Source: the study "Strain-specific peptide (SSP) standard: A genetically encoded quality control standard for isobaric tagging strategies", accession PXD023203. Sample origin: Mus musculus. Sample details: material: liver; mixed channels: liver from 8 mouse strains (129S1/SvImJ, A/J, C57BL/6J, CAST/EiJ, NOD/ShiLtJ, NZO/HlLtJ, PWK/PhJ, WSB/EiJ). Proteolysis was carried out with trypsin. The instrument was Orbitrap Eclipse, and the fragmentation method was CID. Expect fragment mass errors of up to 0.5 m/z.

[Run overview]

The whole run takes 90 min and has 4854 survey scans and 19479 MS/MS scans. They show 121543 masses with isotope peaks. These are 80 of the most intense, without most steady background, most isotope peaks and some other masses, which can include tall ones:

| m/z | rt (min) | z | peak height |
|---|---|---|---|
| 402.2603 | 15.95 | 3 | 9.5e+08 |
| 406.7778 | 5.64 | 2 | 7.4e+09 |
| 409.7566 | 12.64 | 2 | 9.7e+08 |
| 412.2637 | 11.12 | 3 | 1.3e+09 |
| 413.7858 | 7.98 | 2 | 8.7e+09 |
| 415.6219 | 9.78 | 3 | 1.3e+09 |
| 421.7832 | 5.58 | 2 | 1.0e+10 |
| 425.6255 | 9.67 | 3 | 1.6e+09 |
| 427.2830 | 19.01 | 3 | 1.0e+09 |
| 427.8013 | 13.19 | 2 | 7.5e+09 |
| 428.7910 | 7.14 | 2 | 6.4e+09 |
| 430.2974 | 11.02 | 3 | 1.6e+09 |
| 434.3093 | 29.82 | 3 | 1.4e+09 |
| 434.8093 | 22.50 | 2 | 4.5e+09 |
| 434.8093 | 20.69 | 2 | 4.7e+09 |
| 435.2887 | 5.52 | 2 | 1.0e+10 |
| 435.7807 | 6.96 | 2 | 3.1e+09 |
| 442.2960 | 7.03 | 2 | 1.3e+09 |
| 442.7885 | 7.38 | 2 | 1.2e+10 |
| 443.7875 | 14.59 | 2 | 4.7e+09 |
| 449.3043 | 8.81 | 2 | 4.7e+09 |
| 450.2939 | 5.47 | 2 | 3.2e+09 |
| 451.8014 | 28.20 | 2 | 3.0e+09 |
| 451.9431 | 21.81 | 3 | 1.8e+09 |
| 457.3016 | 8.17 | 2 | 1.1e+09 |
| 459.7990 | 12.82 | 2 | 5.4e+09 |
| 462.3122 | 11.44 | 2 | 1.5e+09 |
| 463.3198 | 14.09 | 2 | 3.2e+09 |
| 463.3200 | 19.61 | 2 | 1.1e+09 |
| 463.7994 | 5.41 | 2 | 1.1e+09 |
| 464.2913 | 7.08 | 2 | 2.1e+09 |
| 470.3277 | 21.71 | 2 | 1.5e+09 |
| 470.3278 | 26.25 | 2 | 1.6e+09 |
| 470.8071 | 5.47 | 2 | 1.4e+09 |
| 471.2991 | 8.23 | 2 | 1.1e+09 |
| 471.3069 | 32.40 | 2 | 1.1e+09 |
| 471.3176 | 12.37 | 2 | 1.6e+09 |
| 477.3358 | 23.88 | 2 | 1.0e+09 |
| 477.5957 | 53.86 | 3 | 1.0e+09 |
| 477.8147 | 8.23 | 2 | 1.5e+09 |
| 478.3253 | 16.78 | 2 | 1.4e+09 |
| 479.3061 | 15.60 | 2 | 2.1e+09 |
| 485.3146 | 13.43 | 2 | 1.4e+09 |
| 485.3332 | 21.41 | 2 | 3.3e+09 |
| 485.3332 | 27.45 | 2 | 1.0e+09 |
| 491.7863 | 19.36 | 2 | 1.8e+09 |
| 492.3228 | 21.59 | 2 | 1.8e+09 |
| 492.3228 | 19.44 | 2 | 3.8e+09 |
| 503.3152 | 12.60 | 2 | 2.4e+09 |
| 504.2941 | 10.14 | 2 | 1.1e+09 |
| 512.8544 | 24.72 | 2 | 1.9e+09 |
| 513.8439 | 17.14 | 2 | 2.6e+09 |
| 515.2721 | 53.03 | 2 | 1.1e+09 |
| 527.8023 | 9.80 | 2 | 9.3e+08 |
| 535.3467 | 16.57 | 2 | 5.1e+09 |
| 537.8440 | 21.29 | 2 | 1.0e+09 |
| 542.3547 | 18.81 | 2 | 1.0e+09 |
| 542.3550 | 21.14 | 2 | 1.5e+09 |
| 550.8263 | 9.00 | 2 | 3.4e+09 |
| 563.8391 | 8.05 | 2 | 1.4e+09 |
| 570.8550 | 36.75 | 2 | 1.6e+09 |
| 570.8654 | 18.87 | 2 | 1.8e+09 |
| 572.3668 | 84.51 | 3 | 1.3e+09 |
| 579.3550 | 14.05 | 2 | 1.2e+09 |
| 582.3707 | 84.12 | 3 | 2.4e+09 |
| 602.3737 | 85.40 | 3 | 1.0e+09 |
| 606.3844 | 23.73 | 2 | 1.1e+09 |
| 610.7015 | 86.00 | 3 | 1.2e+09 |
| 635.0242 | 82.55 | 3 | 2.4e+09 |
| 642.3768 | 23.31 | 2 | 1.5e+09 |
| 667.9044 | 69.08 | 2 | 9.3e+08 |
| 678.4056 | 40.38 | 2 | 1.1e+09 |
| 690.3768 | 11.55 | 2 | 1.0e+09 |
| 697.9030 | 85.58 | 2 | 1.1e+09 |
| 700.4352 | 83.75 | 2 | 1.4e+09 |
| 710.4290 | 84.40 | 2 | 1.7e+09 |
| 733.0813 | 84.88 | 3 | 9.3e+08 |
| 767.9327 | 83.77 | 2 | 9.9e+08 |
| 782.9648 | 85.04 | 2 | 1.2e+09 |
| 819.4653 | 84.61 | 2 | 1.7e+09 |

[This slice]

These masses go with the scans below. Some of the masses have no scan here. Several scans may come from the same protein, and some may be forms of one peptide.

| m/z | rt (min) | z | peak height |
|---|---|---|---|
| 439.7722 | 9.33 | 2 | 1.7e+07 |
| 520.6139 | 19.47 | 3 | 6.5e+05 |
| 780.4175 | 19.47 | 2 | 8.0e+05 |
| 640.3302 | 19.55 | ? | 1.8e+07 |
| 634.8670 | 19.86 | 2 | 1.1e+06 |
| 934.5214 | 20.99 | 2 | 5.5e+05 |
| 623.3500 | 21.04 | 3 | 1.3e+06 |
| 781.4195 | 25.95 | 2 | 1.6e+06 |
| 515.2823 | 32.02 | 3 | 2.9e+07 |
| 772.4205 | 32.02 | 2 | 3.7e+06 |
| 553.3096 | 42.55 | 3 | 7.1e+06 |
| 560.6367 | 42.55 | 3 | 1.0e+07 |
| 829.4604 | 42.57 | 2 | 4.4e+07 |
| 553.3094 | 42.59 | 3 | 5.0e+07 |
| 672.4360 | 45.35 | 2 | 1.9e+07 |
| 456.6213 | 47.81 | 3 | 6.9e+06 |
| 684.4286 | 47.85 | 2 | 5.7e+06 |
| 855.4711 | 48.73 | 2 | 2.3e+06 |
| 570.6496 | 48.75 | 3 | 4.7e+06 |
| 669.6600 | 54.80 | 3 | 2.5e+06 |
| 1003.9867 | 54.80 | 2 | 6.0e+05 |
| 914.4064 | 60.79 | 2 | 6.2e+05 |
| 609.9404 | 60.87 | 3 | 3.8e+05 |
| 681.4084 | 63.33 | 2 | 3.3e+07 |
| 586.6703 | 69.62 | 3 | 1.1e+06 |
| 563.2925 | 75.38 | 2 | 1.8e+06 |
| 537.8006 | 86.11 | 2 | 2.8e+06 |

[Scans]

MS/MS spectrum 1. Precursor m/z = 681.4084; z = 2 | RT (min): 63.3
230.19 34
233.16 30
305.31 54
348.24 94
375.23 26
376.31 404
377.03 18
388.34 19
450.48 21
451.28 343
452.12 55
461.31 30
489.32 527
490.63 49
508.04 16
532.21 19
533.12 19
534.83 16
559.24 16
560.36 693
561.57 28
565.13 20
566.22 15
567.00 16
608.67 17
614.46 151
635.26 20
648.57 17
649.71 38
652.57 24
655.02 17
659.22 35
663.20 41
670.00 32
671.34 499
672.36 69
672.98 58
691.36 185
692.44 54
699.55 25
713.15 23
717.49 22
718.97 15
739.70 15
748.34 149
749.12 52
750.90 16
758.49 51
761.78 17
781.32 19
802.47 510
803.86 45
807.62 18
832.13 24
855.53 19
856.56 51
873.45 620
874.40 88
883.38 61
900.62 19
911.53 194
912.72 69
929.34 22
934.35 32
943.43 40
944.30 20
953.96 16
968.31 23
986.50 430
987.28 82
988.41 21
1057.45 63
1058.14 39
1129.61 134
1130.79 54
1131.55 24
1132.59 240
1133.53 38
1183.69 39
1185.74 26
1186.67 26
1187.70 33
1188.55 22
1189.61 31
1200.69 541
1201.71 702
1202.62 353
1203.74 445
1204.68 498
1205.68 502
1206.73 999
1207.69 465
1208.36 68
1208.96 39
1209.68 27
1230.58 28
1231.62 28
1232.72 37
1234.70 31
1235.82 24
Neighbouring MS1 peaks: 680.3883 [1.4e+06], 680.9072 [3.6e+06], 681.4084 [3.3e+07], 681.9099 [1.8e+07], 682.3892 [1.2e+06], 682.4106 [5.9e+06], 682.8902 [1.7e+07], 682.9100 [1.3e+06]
Fragment annotation: y1 +K[TMTpro] at 451.28 | y2 +Y at 614.46 | y3 +G at 671.34 | y4 +M at 802.47 | y5 +A at 873.45 | y6 +L at 986.50 | b1 +[TMTpro]-A at 376.31 | b2 +L at 489.32 | b3 +A at 560.36 | b4 +M at 691.36 | b5 +G at 748.34 | b6 +Y at 911.53 | a1 at 348.24 | a2 at 461.31 | y1 iso1 at 452.12 | b4 iso1 at 692.44 | y5 iso1 at 874.40 | b6 iso1 at 912.72
ID: [TMTpro]-ALAMGYK[TMTpro]
ID confidence: 0.99
Source protein: Trifunctional enzyme subunit beta, mitochondrial (Hadhb, Q99JY0)

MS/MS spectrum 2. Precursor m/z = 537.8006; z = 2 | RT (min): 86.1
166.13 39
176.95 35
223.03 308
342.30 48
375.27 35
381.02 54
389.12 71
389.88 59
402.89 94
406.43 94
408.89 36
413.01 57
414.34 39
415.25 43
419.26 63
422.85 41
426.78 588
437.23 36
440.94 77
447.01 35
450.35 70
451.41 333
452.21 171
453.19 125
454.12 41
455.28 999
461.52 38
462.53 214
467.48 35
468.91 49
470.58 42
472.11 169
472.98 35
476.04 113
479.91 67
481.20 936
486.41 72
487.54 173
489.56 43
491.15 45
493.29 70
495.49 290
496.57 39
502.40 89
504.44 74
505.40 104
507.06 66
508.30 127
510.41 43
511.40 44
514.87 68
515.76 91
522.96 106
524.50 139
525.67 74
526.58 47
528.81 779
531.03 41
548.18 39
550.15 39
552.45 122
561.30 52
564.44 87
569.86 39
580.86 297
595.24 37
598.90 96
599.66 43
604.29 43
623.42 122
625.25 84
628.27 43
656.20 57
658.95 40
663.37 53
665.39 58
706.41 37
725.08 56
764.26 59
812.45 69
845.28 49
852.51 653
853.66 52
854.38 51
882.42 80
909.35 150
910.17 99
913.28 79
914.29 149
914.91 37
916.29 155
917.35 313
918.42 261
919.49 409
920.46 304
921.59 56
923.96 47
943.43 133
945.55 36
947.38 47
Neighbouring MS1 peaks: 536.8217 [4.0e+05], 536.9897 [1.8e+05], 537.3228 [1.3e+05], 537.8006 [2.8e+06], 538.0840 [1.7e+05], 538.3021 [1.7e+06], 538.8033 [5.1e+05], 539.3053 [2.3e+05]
Fragment annotation: y1 +F at 166.13 | y2 +G at 223.03 | y4 +PV at 419.26 | y5 +G at 476.04 | y6 +F at 623.42 | b3 +[TMTpro]-FFG at 656.20 | b5 +PV at 852.51 | b6 +G at 909.35 | a3 at 628.27 | prec-18^2 at 528.81 | b5 iso1 at 853.66 | b6 iso1 at 910.17
ID: [TMTpro]-FFGPVGF
ID confidence: 0.90
Source protein: Cytochrome P450 3A25 (Cyp3a25, O09158) (or a close relative)

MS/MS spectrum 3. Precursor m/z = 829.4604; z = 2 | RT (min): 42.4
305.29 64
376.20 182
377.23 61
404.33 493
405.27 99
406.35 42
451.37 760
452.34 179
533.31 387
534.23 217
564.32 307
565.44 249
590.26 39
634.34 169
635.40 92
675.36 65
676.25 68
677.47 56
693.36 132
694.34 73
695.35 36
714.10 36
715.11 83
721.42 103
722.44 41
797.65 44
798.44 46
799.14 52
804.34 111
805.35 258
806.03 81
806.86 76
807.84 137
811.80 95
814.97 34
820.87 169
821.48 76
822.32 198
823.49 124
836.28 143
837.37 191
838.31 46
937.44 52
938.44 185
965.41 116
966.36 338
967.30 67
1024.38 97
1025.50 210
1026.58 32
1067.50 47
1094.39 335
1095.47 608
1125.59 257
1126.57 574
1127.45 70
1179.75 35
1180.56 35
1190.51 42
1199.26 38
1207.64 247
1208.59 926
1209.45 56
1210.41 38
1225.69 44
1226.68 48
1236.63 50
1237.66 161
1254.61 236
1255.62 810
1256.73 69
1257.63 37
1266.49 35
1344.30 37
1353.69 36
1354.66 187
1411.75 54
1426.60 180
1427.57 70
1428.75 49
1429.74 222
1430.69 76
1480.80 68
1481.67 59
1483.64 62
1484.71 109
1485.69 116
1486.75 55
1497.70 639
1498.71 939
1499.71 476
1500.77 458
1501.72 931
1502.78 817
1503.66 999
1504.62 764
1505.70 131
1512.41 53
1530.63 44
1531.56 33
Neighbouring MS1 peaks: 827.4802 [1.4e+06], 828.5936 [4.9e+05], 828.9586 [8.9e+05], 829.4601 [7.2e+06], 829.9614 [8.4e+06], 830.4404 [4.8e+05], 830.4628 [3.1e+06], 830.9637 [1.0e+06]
Fragment annotation: y1 +K[TMTpro] at 451.37 | y2 +I at 564.32 | y3 +E at 693.36 | y7 at 1125.59 | y8 +E at 1254.61 | b1 +[TMTpro]-V at 404.33 | b2 +E at 533.31 | b3 +T at 634.34 | b4 +S at 721.42 | b5 +D at 836.28 | b6 +E at 965.41 | b7 +E at 1094.39 | b8 +I at 1207.64 | y3-18 at 675.36 | y8-18 at 1236.63 | y8-17 at 1237.66 | a1 at 376.20 | b1 iso1 at 405.27 | y1 iso1 at 452.34 | b3 iso1 at 635.40 | y3 iso1 at 694.34 | b4 iso1 at 722.44
ID: [TMTpro]-VETSDEEIK[TMTpro]
ID confidence: 0.99
Source protein: Epoxide hydrolase 1 (Ephx1, Q9D379)

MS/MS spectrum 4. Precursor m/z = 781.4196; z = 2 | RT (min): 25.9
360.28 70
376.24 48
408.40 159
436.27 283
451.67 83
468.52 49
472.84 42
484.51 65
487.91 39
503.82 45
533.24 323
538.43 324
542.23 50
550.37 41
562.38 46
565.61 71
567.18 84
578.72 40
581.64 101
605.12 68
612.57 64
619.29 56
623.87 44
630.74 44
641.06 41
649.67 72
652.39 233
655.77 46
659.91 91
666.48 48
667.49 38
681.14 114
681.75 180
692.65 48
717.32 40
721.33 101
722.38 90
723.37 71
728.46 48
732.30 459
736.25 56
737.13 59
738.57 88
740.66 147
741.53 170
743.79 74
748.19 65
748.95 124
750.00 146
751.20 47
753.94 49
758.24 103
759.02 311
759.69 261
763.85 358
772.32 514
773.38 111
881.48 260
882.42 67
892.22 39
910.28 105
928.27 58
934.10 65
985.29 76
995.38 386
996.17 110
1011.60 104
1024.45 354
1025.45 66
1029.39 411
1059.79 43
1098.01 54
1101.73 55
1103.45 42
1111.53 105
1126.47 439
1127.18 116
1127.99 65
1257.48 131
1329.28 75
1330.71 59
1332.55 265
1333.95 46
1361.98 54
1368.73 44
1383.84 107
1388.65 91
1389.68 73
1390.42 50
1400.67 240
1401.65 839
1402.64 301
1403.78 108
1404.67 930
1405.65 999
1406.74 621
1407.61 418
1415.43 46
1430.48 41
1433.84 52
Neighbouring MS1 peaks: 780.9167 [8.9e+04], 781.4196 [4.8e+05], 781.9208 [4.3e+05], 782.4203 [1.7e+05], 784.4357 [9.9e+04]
Fragment annotation: y2 +SK[TMTpro] at 538.43 | y3 +N at 652.39 | y5 +TQ at 881.48 | y6 +N at 995.38 | y7 +M at 1126.47 | b1 +[TMTpro]-M at 436.27 | b2 +M at 567.18 | b3 +N at 681.14 | b5 +TQ at 910.28 | b6 +N at 1024.45 | b7 +S at 1111.53 | a1 at 408.40 | prec-18^2 at 772.32 | b6 iso1 at 1025.45
ID: [TMTpro]-MMNTQNSK[TMTpro]
ID confidence: 0.95
Source protein: Cytochrome P450 3A25 (Cyp3a25, O09158)

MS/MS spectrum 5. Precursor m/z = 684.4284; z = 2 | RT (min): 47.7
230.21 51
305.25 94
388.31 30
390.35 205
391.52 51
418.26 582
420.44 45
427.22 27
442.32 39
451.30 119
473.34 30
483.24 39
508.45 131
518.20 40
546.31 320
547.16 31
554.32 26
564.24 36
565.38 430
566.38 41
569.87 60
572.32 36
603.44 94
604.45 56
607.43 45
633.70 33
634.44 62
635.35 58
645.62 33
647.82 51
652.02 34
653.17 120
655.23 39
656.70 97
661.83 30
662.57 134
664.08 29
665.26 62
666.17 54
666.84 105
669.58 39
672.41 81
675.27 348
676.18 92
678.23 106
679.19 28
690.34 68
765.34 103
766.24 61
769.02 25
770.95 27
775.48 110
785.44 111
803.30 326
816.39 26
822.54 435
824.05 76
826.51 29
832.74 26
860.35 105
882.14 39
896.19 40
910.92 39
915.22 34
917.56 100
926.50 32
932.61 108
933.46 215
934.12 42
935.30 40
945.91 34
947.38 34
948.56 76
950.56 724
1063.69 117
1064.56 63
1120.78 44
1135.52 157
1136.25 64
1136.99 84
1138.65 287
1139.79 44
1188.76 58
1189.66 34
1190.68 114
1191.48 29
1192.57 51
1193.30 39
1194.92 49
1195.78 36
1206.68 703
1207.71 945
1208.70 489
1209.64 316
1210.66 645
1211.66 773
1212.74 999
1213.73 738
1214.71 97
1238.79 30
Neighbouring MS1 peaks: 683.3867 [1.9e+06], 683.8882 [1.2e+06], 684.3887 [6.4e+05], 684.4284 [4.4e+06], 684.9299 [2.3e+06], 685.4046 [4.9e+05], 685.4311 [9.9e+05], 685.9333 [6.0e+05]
Fragment annotation: y1 +K[TMTpro] at 451.30 | y2 +G at 508.45 | y3 +G at 565.38 | y5 +SL at 765.34 | y6 +G at 822.54 | y7 +Q at 950.56 | b1 +[TMTpro]-I at 418.26 | b2 +Q at 546.31 | b3 +G at 603.44 | b4 +S at 690.34 | b7 +LGG at 917.56 | y7-18 at 932.61 | y7-17 at 933.46 | b4-18 at 672.41 | b5-18 at 785.44 | a1 at 390.35 | a5 at 775.48 | prec-18^2 at 675.27 | b2 iso1 at 547.16 | y3 iso1 at 566.38 | y5 iso1 at 766.24
ID: [TMTpro]-IQGSLGGK[TMTpro]
ID confidence: 0.99
Source protein: Long-chain-fatty-acid--CoA ligase 5 (Acsl5, Q8JZR0)

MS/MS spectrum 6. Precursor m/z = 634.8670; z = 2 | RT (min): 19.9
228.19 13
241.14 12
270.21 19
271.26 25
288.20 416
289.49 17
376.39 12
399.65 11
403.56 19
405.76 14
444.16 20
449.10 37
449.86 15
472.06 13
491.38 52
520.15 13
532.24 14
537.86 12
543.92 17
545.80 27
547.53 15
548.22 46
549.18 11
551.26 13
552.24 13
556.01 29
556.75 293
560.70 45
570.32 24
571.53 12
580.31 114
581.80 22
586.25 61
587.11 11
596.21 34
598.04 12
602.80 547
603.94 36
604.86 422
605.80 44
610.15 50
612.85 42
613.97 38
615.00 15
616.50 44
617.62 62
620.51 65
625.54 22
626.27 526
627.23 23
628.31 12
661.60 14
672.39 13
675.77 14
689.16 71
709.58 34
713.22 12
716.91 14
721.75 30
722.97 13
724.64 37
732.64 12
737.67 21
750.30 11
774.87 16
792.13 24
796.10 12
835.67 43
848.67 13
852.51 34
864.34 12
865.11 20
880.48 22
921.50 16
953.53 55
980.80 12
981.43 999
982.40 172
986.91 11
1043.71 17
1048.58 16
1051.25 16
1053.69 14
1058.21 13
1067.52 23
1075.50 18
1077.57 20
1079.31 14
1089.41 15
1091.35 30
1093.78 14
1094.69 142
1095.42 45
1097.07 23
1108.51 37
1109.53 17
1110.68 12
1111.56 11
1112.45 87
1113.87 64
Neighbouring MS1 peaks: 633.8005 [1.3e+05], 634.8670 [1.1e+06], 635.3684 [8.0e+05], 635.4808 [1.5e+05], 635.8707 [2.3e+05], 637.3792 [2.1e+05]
Fragment annotation: y2 +LR at 288.20 | y4 +YE at 580.31 | b4 at 852.51 | b5 +E at 981.43 | b6 +L at 1094.69 | y2-17 at 271.26 | a5 at 953.53 | prec-18^2 at 626.27 | b5 iso1 at 982.40
ID: [TMTpro]-VREYELR
ID confidence: 0.90
Source protein: Large ribosomal subunit protein uL5 (Rpl11, Q9CXW4)

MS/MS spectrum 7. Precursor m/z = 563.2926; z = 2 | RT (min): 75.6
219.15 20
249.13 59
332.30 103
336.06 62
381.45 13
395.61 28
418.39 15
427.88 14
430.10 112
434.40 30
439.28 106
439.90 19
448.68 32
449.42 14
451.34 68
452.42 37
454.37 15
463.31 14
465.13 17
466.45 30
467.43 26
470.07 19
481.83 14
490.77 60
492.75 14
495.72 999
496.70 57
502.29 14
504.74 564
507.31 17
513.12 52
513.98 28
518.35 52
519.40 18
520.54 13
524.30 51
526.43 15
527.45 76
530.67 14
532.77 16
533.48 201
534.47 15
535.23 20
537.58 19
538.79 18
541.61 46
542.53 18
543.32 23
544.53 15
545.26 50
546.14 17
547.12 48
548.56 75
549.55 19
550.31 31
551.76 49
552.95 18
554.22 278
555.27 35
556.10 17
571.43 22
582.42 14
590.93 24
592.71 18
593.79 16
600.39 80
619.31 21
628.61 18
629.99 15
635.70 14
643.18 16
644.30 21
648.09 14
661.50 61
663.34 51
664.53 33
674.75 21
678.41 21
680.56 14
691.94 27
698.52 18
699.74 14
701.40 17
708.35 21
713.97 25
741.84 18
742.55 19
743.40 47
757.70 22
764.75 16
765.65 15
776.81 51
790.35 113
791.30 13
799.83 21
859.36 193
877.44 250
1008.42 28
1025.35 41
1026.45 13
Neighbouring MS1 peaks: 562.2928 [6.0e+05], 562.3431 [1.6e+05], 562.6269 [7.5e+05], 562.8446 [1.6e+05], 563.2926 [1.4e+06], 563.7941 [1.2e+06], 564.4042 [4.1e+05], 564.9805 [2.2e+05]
Fragment annotation: y2 +MV at 249.13 | y3 +S at 336.06 | b1 +[TMTpro]-E at 434.40 | b3 +NL at 661.50 | b4 +E at 790.35 | b5 +S at 877.44 | b6 +M at 1008.42 | b3-17 at 644.30 | b5-18 at 859.36 | prec-18^2 at 554.22 | b4 iso1 at 791.30
ID: [TMTpro]-ENLESMV
ID confidence: 0.95
Source protein: Glutaminase liver isoform, mitochondrial (Gls2, Q571F8)

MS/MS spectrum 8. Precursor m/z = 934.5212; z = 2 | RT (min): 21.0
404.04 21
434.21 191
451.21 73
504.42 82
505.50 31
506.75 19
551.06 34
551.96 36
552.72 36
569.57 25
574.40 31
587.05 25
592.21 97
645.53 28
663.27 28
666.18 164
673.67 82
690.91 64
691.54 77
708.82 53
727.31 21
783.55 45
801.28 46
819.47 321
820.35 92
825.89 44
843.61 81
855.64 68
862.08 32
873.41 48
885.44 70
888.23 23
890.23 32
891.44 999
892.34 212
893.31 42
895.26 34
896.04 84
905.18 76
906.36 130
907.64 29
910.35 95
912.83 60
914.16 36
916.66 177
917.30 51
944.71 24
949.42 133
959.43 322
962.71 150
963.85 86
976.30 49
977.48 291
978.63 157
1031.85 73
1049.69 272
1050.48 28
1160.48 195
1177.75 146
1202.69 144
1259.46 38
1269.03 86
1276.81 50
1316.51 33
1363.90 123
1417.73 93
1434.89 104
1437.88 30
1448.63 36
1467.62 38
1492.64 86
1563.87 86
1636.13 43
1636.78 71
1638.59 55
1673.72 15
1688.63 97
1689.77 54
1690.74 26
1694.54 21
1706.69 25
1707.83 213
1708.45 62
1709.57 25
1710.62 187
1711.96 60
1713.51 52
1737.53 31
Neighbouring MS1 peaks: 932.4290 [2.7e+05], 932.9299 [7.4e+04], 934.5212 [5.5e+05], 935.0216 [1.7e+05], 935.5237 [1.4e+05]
Fragment annotation: y1 +K[TMTpro] at 451.21 | y4 +GGT at 666.18 | y6 +PQ at 891.44 | y7 +A at 962.71 | y8 +S at 1049.69 | y9 +Q at 1177.75 | y10 +V at 1276.81 | y11 +S at 1363.90 | y12 +A at 1434.89 | b1 +[TMTpro]-E at 434.21 | b3 +AS at 592.21 | b4 +V at 691.54 | b5 +Q at 819.47 | b6 +S at 906.36 | b7 +A at 977.48 | b9 +PQ at 1202.69 | b11 +GG at 1316.51 | b12 +T at 1417.73 | y6-18 at 873.41 | y7-18 at 944.71 | b3-18 at 574.40 | b7-18 at 959.43 | a4 at 663.27 | b5 iso1 at 820.35 | y6 iso1 at 892.34 | y7 iso1 at 963.85 | b7 iso1 at 978.63
ID: [TMTpro]-EASVQSAPQGGTK[TMTpro]
ID confidence: 0.99
Source protein: Solute carrier family 22 member 18 (Slc67a1, Q78KK3)

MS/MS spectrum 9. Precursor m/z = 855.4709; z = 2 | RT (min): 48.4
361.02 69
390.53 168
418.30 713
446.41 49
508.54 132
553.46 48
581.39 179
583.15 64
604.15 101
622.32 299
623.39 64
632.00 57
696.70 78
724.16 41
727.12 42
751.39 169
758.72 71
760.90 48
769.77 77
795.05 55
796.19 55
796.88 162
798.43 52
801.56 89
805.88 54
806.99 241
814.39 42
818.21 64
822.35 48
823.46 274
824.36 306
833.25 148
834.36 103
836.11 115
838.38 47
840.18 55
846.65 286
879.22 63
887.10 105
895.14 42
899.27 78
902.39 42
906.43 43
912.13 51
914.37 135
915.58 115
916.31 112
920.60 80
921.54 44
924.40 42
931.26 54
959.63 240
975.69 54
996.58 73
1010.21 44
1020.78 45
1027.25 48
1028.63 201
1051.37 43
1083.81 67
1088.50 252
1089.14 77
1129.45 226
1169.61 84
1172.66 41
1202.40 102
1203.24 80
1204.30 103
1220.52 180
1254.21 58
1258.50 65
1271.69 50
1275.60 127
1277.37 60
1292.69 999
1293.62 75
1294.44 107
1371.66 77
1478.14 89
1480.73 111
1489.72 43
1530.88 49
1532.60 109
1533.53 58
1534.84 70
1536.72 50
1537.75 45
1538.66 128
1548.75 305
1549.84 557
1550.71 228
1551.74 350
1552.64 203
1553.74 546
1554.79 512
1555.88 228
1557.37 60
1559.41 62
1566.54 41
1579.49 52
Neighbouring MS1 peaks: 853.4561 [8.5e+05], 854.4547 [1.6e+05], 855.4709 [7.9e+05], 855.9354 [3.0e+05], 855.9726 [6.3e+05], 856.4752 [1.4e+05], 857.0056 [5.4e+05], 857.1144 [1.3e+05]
Fragment annotation: y2 +GK[TMTpro] at 508.54 | y3 +N at 622.32 | y4 +E at 751.39 | y5 +Y at 914.37 | y6 +N at 1028.63 | y7 +T at 1129.45 | y8 +Y at 1292.69 | b1 +[TMTpro]-I at 418.30 | b2 +Y at 581.39 | b5 +TNY at 959.63 | b6 +E at 1088.50 | b7 +N at 1202.40 | y8-17 at 1275.60 | a2 at 553.46 | prec-18^2 at 846.65 | y3 iso1 at 623.39 | b7 iso1 at 1203.24 | y8 iso1 at 1293.62
ID: [TMTpro]-IYTNYENGK[TMTpro]
ID confidence: 0.99
Source protein: Glutathione S-transferase P 1 (Gstp1, P19157)

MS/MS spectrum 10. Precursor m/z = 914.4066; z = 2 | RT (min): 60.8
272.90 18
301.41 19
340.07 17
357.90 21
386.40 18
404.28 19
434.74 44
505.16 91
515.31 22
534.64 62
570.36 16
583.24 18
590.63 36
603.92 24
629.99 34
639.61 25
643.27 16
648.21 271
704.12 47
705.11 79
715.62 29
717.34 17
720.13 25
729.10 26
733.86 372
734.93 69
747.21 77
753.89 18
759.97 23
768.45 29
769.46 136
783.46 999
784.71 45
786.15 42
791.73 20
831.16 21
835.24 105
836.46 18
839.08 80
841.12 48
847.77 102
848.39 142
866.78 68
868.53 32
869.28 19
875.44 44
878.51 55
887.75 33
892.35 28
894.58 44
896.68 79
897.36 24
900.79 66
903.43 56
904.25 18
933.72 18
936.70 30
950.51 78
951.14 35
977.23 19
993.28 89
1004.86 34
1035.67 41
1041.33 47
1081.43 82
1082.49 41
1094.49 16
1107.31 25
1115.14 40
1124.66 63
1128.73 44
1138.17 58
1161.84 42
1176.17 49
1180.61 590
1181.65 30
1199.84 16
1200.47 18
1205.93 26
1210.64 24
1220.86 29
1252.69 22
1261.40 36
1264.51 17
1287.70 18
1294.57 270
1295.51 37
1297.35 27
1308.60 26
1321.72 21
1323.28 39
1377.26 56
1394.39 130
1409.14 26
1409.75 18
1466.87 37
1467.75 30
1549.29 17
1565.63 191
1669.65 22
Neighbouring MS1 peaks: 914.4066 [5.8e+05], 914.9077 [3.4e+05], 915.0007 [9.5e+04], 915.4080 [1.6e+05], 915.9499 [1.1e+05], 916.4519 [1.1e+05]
Fragment annotation: y6 at 648.21 | y7 +V at 747.21 | y9 +DM at 993.28 | y13 at 1394.39 | b2 +[TMTpro]-EA at 505.16 | b5 +AQM at 835.24 | b6 +D at 950.51 | b7 +M at 1081.43 | b8 +V at 1180.61 | b9 +N at 1294.57 | b12 +DGV at 1565.63 | y10-17 at 1107.31 | b7 iso1 at 1082.49 | b8 iso1 at 1181.65 | b9 iso1 at 1295.51
ID: [TMTpro]-EAAQMDMVNDGVED
ID confidence: 0.99
Source protein: Glutathione S-transferase P 1 (Gstp1, P19157)

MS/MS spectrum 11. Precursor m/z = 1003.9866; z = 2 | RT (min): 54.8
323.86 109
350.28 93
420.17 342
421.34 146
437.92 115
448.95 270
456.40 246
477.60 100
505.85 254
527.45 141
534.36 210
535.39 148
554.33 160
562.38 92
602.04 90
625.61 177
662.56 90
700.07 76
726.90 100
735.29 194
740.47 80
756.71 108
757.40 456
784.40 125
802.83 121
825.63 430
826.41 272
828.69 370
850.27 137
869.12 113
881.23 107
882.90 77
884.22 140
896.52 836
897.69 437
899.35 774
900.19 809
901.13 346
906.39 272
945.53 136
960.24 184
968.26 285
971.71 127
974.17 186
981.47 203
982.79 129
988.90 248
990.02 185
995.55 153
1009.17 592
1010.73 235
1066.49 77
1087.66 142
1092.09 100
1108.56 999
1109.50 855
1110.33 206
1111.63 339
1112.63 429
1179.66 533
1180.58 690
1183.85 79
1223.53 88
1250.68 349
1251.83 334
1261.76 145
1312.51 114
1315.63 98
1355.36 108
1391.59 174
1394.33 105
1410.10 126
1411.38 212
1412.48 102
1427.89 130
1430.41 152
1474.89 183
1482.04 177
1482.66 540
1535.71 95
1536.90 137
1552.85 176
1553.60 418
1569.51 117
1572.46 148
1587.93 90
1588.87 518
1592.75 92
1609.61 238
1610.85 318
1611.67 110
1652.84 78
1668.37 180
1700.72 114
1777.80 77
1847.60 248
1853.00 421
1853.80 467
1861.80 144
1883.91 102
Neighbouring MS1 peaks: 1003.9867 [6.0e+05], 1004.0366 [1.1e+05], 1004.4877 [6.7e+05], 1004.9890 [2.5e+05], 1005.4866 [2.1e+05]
Fragment annotation: y8 at 757.40 | y9 +A at 828.69 | y10 +A at 899.35 | y12 +LV at 1111.63 | y17 at 1587.93 | b1 +[TMTpro]-D at 420.17 | b3 +GG at 534.36 | b4 +Q at 662.56 | b5 +Y at 825.63 | b6 +A at 896.52 | b8 +LV at 1108.56 | b9 +A at 1179.66 | b10 +A at 1250.68 | b13 +C[Carbamidomethyl]AA at 1552.85 | b13-17 at 1535.71 | b14-17 at 1592.75 | b16-17 at 1777.80 | a7 or y11-17 at 981.47 | b6 iso1 at 897.69 | b8 iso1 at 1109.50 | b10 iso1 at 1251.83
ID: [TMTpro]-DGGQYALVAAC[Carbamidomethyl]AAGGQGH
ID confidence: 0.99
Source protein: Trifunctional enzyme subunit beta, mitochondrial (Hadhb, Q99JY0)

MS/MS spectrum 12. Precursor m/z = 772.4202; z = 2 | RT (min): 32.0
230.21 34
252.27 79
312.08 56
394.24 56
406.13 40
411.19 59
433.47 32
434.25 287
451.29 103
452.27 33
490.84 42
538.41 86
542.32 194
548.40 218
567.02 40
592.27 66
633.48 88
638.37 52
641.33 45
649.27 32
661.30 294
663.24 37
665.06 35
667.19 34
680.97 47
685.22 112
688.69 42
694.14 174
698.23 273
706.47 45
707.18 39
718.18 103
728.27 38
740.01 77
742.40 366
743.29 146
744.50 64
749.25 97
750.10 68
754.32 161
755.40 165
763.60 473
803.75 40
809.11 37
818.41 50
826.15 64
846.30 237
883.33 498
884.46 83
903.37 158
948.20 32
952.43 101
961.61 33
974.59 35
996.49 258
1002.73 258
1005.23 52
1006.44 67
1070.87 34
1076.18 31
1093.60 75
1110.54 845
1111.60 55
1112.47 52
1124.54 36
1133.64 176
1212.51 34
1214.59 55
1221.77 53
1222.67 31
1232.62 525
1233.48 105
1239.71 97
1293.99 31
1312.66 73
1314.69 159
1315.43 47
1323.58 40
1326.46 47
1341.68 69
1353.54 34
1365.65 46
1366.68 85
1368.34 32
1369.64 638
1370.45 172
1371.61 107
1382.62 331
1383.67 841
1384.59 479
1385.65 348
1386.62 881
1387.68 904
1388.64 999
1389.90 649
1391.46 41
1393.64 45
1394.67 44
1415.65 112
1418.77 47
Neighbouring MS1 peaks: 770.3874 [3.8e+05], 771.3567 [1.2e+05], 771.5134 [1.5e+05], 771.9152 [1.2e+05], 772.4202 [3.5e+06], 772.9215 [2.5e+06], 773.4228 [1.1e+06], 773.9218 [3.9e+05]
Fragment annotation: y2 +HR at 312.08 | y3 +V at 411.19 | y4 +M at 542.32 | y5 +V at 641.33 | y6 +G at 698.23 | y8 +GQ at 883.33 | y9 +L at 996.49 | y10 +N at 1110.54 | b1 +[TMTpro]-E at 434.25 | b2 +N at 548.40 | b3 +L at 661.30 | b4 +G at 718.18 | b5 +Q at 846.30 | b6 +G at 903.37 | b7 +V at 1002.73 | b8 +M at 1133.64 | b9 +V at 1232.62 | b10 +H at 1369.64 | y3-17 at 394.24 | y10-17 at 1093.60 | b9-18 at 1214.59 | a1 at 406.13 | a3 at 633.48 | a5 at 818.41 | a10 at 1341.68 | prec-18^2 at 763.60 | y8 iso1 at 884.46 | y10 iso1 at 1111.60 | b9 iso1 at 1233.48 | b10 iso1 at 1370.45
ID: [TMTpro]-ENLGQGVMVHR
ID confidence: 0.99
Source protein: Epoxide hydrolase 1 (Ephx1, Q9D379)

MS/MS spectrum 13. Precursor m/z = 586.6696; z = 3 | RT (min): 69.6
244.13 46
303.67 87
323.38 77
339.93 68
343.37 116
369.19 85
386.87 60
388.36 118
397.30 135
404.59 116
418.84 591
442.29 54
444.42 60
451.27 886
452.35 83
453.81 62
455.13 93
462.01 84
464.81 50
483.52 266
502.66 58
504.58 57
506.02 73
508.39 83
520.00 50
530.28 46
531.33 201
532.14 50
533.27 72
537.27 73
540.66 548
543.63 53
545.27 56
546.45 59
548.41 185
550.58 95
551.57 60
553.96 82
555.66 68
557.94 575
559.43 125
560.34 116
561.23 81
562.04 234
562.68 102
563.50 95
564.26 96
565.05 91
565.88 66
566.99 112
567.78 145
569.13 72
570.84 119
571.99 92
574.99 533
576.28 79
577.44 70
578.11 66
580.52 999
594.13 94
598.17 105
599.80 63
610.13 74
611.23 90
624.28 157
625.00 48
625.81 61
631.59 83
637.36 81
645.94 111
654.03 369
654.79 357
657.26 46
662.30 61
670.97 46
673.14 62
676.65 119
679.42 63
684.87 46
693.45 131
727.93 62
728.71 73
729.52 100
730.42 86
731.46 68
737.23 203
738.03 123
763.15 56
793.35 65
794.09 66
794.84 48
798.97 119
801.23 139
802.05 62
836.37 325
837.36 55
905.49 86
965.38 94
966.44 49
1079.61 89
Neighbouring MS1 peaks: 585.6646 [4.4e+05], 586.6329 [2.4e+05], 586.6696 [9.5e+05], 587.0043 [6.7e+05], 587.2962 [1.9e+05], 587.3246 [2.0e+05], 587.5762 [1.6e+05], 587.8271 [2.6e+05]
Fragment annotation: y1 +K[TMTpro] at 451.27 | y3 +VE at 679.42 | y4 +N at 793.35 | y4^2 at 397.30 | y5^2 +E at 462.01 | y7^2 +LV at 567.78 | b3 +[TMTpro]-ATM[Oxidation] at 624.28 | b4 +L at 737.23 | b5 +V at 836.37 | b5^2 at 418.84 | b6 +E at 965.38 | b6^2 at 483.52 | b7 +N at 1079.61 | b7^2 at 540.66 | b9^2 +VE at 654.03 | b7-18^2 at 531.33 | y1 iso1 at 452.35 | b5 iso1 at 837.36 | b6 iso1 at 966.44
ID: [TMTpro]-ATM[Oxidation]LVENVEK[TMTpro]
ID confidence: 0.99
Source protein: Long-chain-fatty-acid--CoA ligase 5 (Acsl5, Q8JZR0)

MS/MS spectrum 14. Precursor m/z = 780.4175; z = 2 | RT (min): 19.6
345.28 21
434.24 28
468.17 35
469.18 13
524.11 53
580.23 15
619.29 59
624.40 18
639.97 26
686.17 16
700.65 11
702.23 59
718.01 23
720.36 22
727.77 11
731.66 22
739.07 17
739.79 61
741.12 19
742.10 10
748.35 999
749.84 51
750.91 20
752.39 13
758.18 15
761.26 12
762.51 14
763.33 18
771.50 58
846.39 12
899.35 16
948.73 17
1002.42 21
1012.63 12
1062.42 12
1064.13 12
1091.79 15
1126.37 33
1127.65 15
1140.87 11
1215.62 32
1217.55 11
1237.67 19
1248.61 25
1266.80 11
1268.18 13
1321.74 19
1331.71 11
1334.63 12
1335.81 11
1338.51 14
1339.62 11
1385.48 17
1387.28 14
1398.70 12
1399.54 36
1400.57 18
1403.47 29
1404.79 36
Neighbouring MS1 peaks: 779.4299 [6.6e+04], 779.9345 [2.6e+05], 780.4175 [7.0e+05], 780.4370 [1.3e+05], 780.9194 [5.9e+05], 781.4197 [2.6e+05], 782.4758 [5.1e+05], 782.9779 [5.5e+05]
Compared with scan 12, the neutral mass is about 15.99 Da heavier. The peaks in common include scan 12's b1 and b7. Moved by the same mass: scan 12's b9 to 1248.61, y10 to 1126.37.
Fragment annotation: y10 at 1126.37 | b1 +[TMTpro]-E at 434.24 | b7 at 1002.42 | b9 +M[Oxidation]V at 1248.61 | prec-18^2 at 771.50
ID: [TMTpro]-ENLGQGVM[Oxidation]VHR
ID confidence: 0.90
Source protein: Epoxide hydrolase 1 (Ephx1, Q9D379)

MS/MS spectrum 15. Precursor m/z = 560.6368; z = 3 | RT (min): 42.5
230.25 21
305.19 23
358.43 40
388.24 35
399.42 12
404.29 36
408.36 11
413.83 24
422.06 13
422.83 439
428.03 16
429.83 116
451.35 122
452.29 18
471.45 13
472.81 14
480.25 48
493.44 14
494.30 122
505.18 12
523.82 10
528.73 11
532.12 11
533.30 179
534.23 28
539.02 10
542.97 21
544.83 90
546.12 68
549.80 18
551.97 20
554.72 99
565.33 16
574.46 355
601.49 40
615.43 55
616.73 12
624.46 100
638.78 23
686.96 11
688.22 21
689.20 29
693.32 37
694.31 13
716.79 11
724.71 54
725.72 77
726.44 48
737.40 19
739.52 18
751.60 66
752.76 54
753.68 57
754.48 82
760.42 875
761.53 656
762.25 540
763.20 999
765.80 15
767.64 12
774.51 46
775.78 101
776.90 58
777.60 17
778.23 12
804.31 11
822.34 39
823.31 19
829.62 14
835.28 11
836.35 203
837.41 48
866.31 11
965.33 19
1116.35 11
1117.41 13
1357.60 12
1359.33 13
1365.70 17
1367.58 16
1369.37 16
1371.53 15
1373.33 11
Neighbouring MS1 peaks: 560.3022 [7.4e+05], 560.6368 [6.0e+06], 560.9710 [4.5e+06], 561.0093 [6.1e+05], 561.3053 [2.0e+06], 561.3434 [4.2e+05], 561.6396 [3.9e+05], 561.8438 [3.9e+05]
Relative to scan 3, this peptide measures about 21.98 Da heavier. Shared peaks include that scan's b1, b2, b5, y1 and y3.
Fragment annotation: y1 +K[TMTpro] at 451.35 | y3 +EI at 693.32 | y4^2 +E[Cation:Na] at 422.83 | y5^2 +D at 480.25 | y7^2 +TS at 574.46 | y8^2 +E at 638.78 | b1 +[TMTpro]-V at 404.29 | b2 +E at 533.30 | b5 +TSD at 836.35 | b6^2 +E[Cation:Na] at 494.30 | b8^2 +EI at 615.43 | y4-18^2 at 413.83 | prec-18^3 at 554.72 | y1 iso1 at 452.29 | b2 iso1 at 534.23 | y3 iso1 at 694.31 | b5 iso1 at 837.41
ID: [TMTpro]-VETSDEEIK[TMTpro] with a sodium ion in place of a proton (+21.982 Da); the site is not settled
ID confidence: 0.90
Source protein: Epoxide hydrolase 1 (Ephx1, Q9D379)

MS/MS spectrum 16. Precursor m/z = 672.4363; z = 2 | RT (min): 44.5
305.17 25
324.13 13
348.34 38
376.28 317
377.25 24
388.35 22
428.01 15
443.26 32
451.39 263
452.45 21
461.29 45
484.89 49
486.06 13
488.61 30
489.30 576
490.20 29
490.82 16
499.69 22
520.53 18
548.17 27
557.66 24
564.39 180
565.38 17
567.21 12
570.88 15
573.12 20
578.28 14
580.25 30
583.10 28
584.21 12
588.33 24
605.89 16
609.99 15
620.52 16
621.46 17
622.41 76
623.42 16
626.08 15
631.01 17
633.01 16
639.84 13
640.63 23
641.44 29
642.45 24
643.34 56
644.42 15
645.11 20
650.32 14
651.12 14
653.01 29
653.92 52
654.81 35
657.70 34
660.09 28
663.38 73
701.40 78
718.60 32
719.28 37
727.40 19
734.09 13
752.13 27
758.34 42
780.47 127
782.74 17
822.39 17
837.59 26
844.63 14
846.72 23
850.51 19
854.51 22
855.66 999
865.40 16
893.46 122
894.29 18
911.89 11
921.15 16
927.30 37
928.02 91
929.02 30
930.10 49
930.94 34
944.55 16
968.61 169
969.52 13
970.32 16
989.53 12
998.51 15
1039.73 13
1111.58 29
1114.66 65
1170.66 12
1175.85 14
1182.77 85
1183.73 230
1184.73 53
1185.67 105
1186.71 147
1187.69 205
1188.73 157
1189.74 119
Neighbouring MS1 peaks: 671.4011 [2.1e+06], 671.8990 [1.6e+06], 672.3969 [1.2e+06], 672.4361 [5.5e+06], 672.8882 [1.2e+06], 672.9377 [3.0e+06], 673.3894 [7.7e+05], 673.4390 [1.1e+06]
Fragment annotation: y1 +K[TMTpro] at 451.39 | y2 +L at 564.39 | y3 +H at 701.40 | y5 +PG at 855.66 | y6 +L at 968.61 | y6^2 at 484.89 | b1 +[TMTpro]-A at 376.28 | b2 +L at 489.30 | b4 +PG at 643.34 | b5 +H at 780.47 | b6 +L at 893.46 | a1 at 348.34 | a2 at 461.29 | prec-18^2 at 663.38 | b1 iso1 at 377.25 | y1 iso1 at 452.45 | b2 iso1 at 490.20 | y2 iso1 at 565.38 | b4 iso1 at 644.42 | b6 iso1 at 894.29 | y6 iso1 at 969.52
ID: [TMTpro]-ALPGHLK[TMTpro]
ID confidence: 0.99
Source protein: Glutathione S-transferase P 1 (Gstp1, P19157) (or a close relative)

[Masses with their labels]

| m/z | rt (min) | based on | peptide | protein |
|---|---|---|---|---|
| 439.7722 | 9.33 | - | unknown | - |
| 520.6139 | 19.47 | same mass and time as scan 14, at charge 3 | [TMTpro]-ENLGQGVM[Oxidation]VHR | Ephx1 |
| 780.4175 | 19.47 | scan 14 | [TMTpro]-ENLGQGVM[Oxidation]VHR | Ephx1 |
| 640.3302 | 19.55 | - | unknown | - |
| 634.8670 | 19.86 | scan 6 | [TMTpro]-VREYELR | Rpl11 |
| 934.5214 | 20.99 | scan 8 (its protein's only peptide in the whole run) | [TMTpro]-EASVQSAPQGGTK[TMTpro] | Slc67a1 (rests on one peptide) |
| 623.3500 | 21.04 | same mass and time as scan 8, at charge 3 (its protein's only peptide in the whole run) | [TMTpro]-EASVQSAPQGGTK[TMTpro] | Slc67a1 (rests on one peptide) |
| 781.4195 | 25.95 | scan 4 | [TMTpro]-MMNTQNSK[TMTpro] | Cyp3a25 |
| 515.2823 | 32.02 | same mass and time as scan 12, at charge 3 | [TMTpro]-ENLGQGVMVHR | Ephx1 |
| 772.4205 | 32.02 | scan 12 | [TMTpro]-ENLGQGVMVHR | Ephx1 |
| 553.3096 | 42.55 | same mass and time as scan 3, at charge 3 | [TMTpro]-VETSDEEIK[TMTpro] | Ephx1 |
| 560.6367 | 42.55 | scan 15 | [TMTpro]-VETSDEEIK[TMTpro] with a sodium ion in place of a proton (+21.982 Da); the site is not settled | Ephx1 |
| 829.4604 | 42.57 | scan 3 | [TMTpro]-VETSDEEIK[TMTpro] | Ephx1 |
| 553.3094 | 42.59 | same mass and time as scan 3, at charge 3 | [TMTpro]-VETSDEEIK[TMTpro] | Ephx1 |
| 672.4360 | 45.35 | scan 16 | [TMTpro]-ALPGHLK[TMTpro] | Gstp1 (or a close relative) |
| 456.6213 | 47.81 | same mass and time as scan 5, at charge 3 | [TMTpro]-IQGSLGGK[TMTpro] | Acsl5 |
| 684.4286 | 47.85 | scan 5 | [TMTpro]-IQGSLGGK[TMTpro] | Acsl5 |
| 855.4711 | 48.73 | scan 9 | [TMTpro]-IYTNYENGK[TMTpro] | Gstp1 |
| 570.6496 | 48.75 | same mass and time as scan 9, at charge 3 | [TMTpro]-IYTNYENGK[TMTpro] | Gstp1 |
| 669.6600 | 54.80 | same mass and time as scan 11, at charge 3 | [TMTpro]-DGGQYALVAAC[Carbamidomethyl]AAGGQGH | Hadhb |
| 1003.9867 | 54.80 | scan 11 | [TMTpro]-DGGQYALVAAC[Carbamidomethyl]AAGGQGH | Hadhb |
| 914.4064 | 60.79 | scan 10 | [TMTpro]-EAAQMDMVNDGVED | Gstp1 |
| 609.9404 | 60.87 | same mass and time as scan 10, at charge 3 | [TMTpro]-EAAQMDMVNDGVED | Gstp1 |
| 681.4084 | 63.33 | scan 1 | [TMTpro]-ALAMGYK[TMTpro] | Hadhb |
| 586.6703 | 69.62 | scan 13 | [TMTpro]-ATM[Oxidation]LVENVEK[TMTpro] | Acsl5 |
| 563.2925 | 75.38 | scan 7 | [TMTpro]-ENLESMV | Gls2 |
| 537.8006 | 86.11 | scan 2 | [TMTpro]-FFGPVGF | Cyp3a25 (or a close relative) |

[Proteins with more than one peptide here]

- Scans 1 and 11: 2 peptides of Trifunctional enzyme subunit beta, mitochondrial (Hadhb, Q99JY0). These scans cover residues 327-333 and 449-466 of its 475 residues.
- Scans 2 and 4: 2 peptides of Cytochrome P450 3A25 (Cyp3a25, O09158). These scans cover residues 107-113 and 275-282 of its 503 residues. 1 of the peptides could also come from a close relative.
- Scans 3, 12, 14 and 15: 2 peptides of Epoxide hydrolase 1 (Ephx1, Q9D379). These scans cover residues 53-61 and 376-386 of its 455 residues.
- Scans 5 and 13: 2 peptides of Long-chain-fatty-acid--CoA ligase 5 (Acsl5, Q8JZR0). These scans cover residues 191-200 and 405-412 of its 683 residues.
- Scans 9, 10 and 16: 3 peptides of Glutathione S-transferase P 1 (Gstp1, P19157). These scans cover residues 86-99, 108-116 and 122-128 of its 210 residues. 1 of the peptides could also come from a close relative.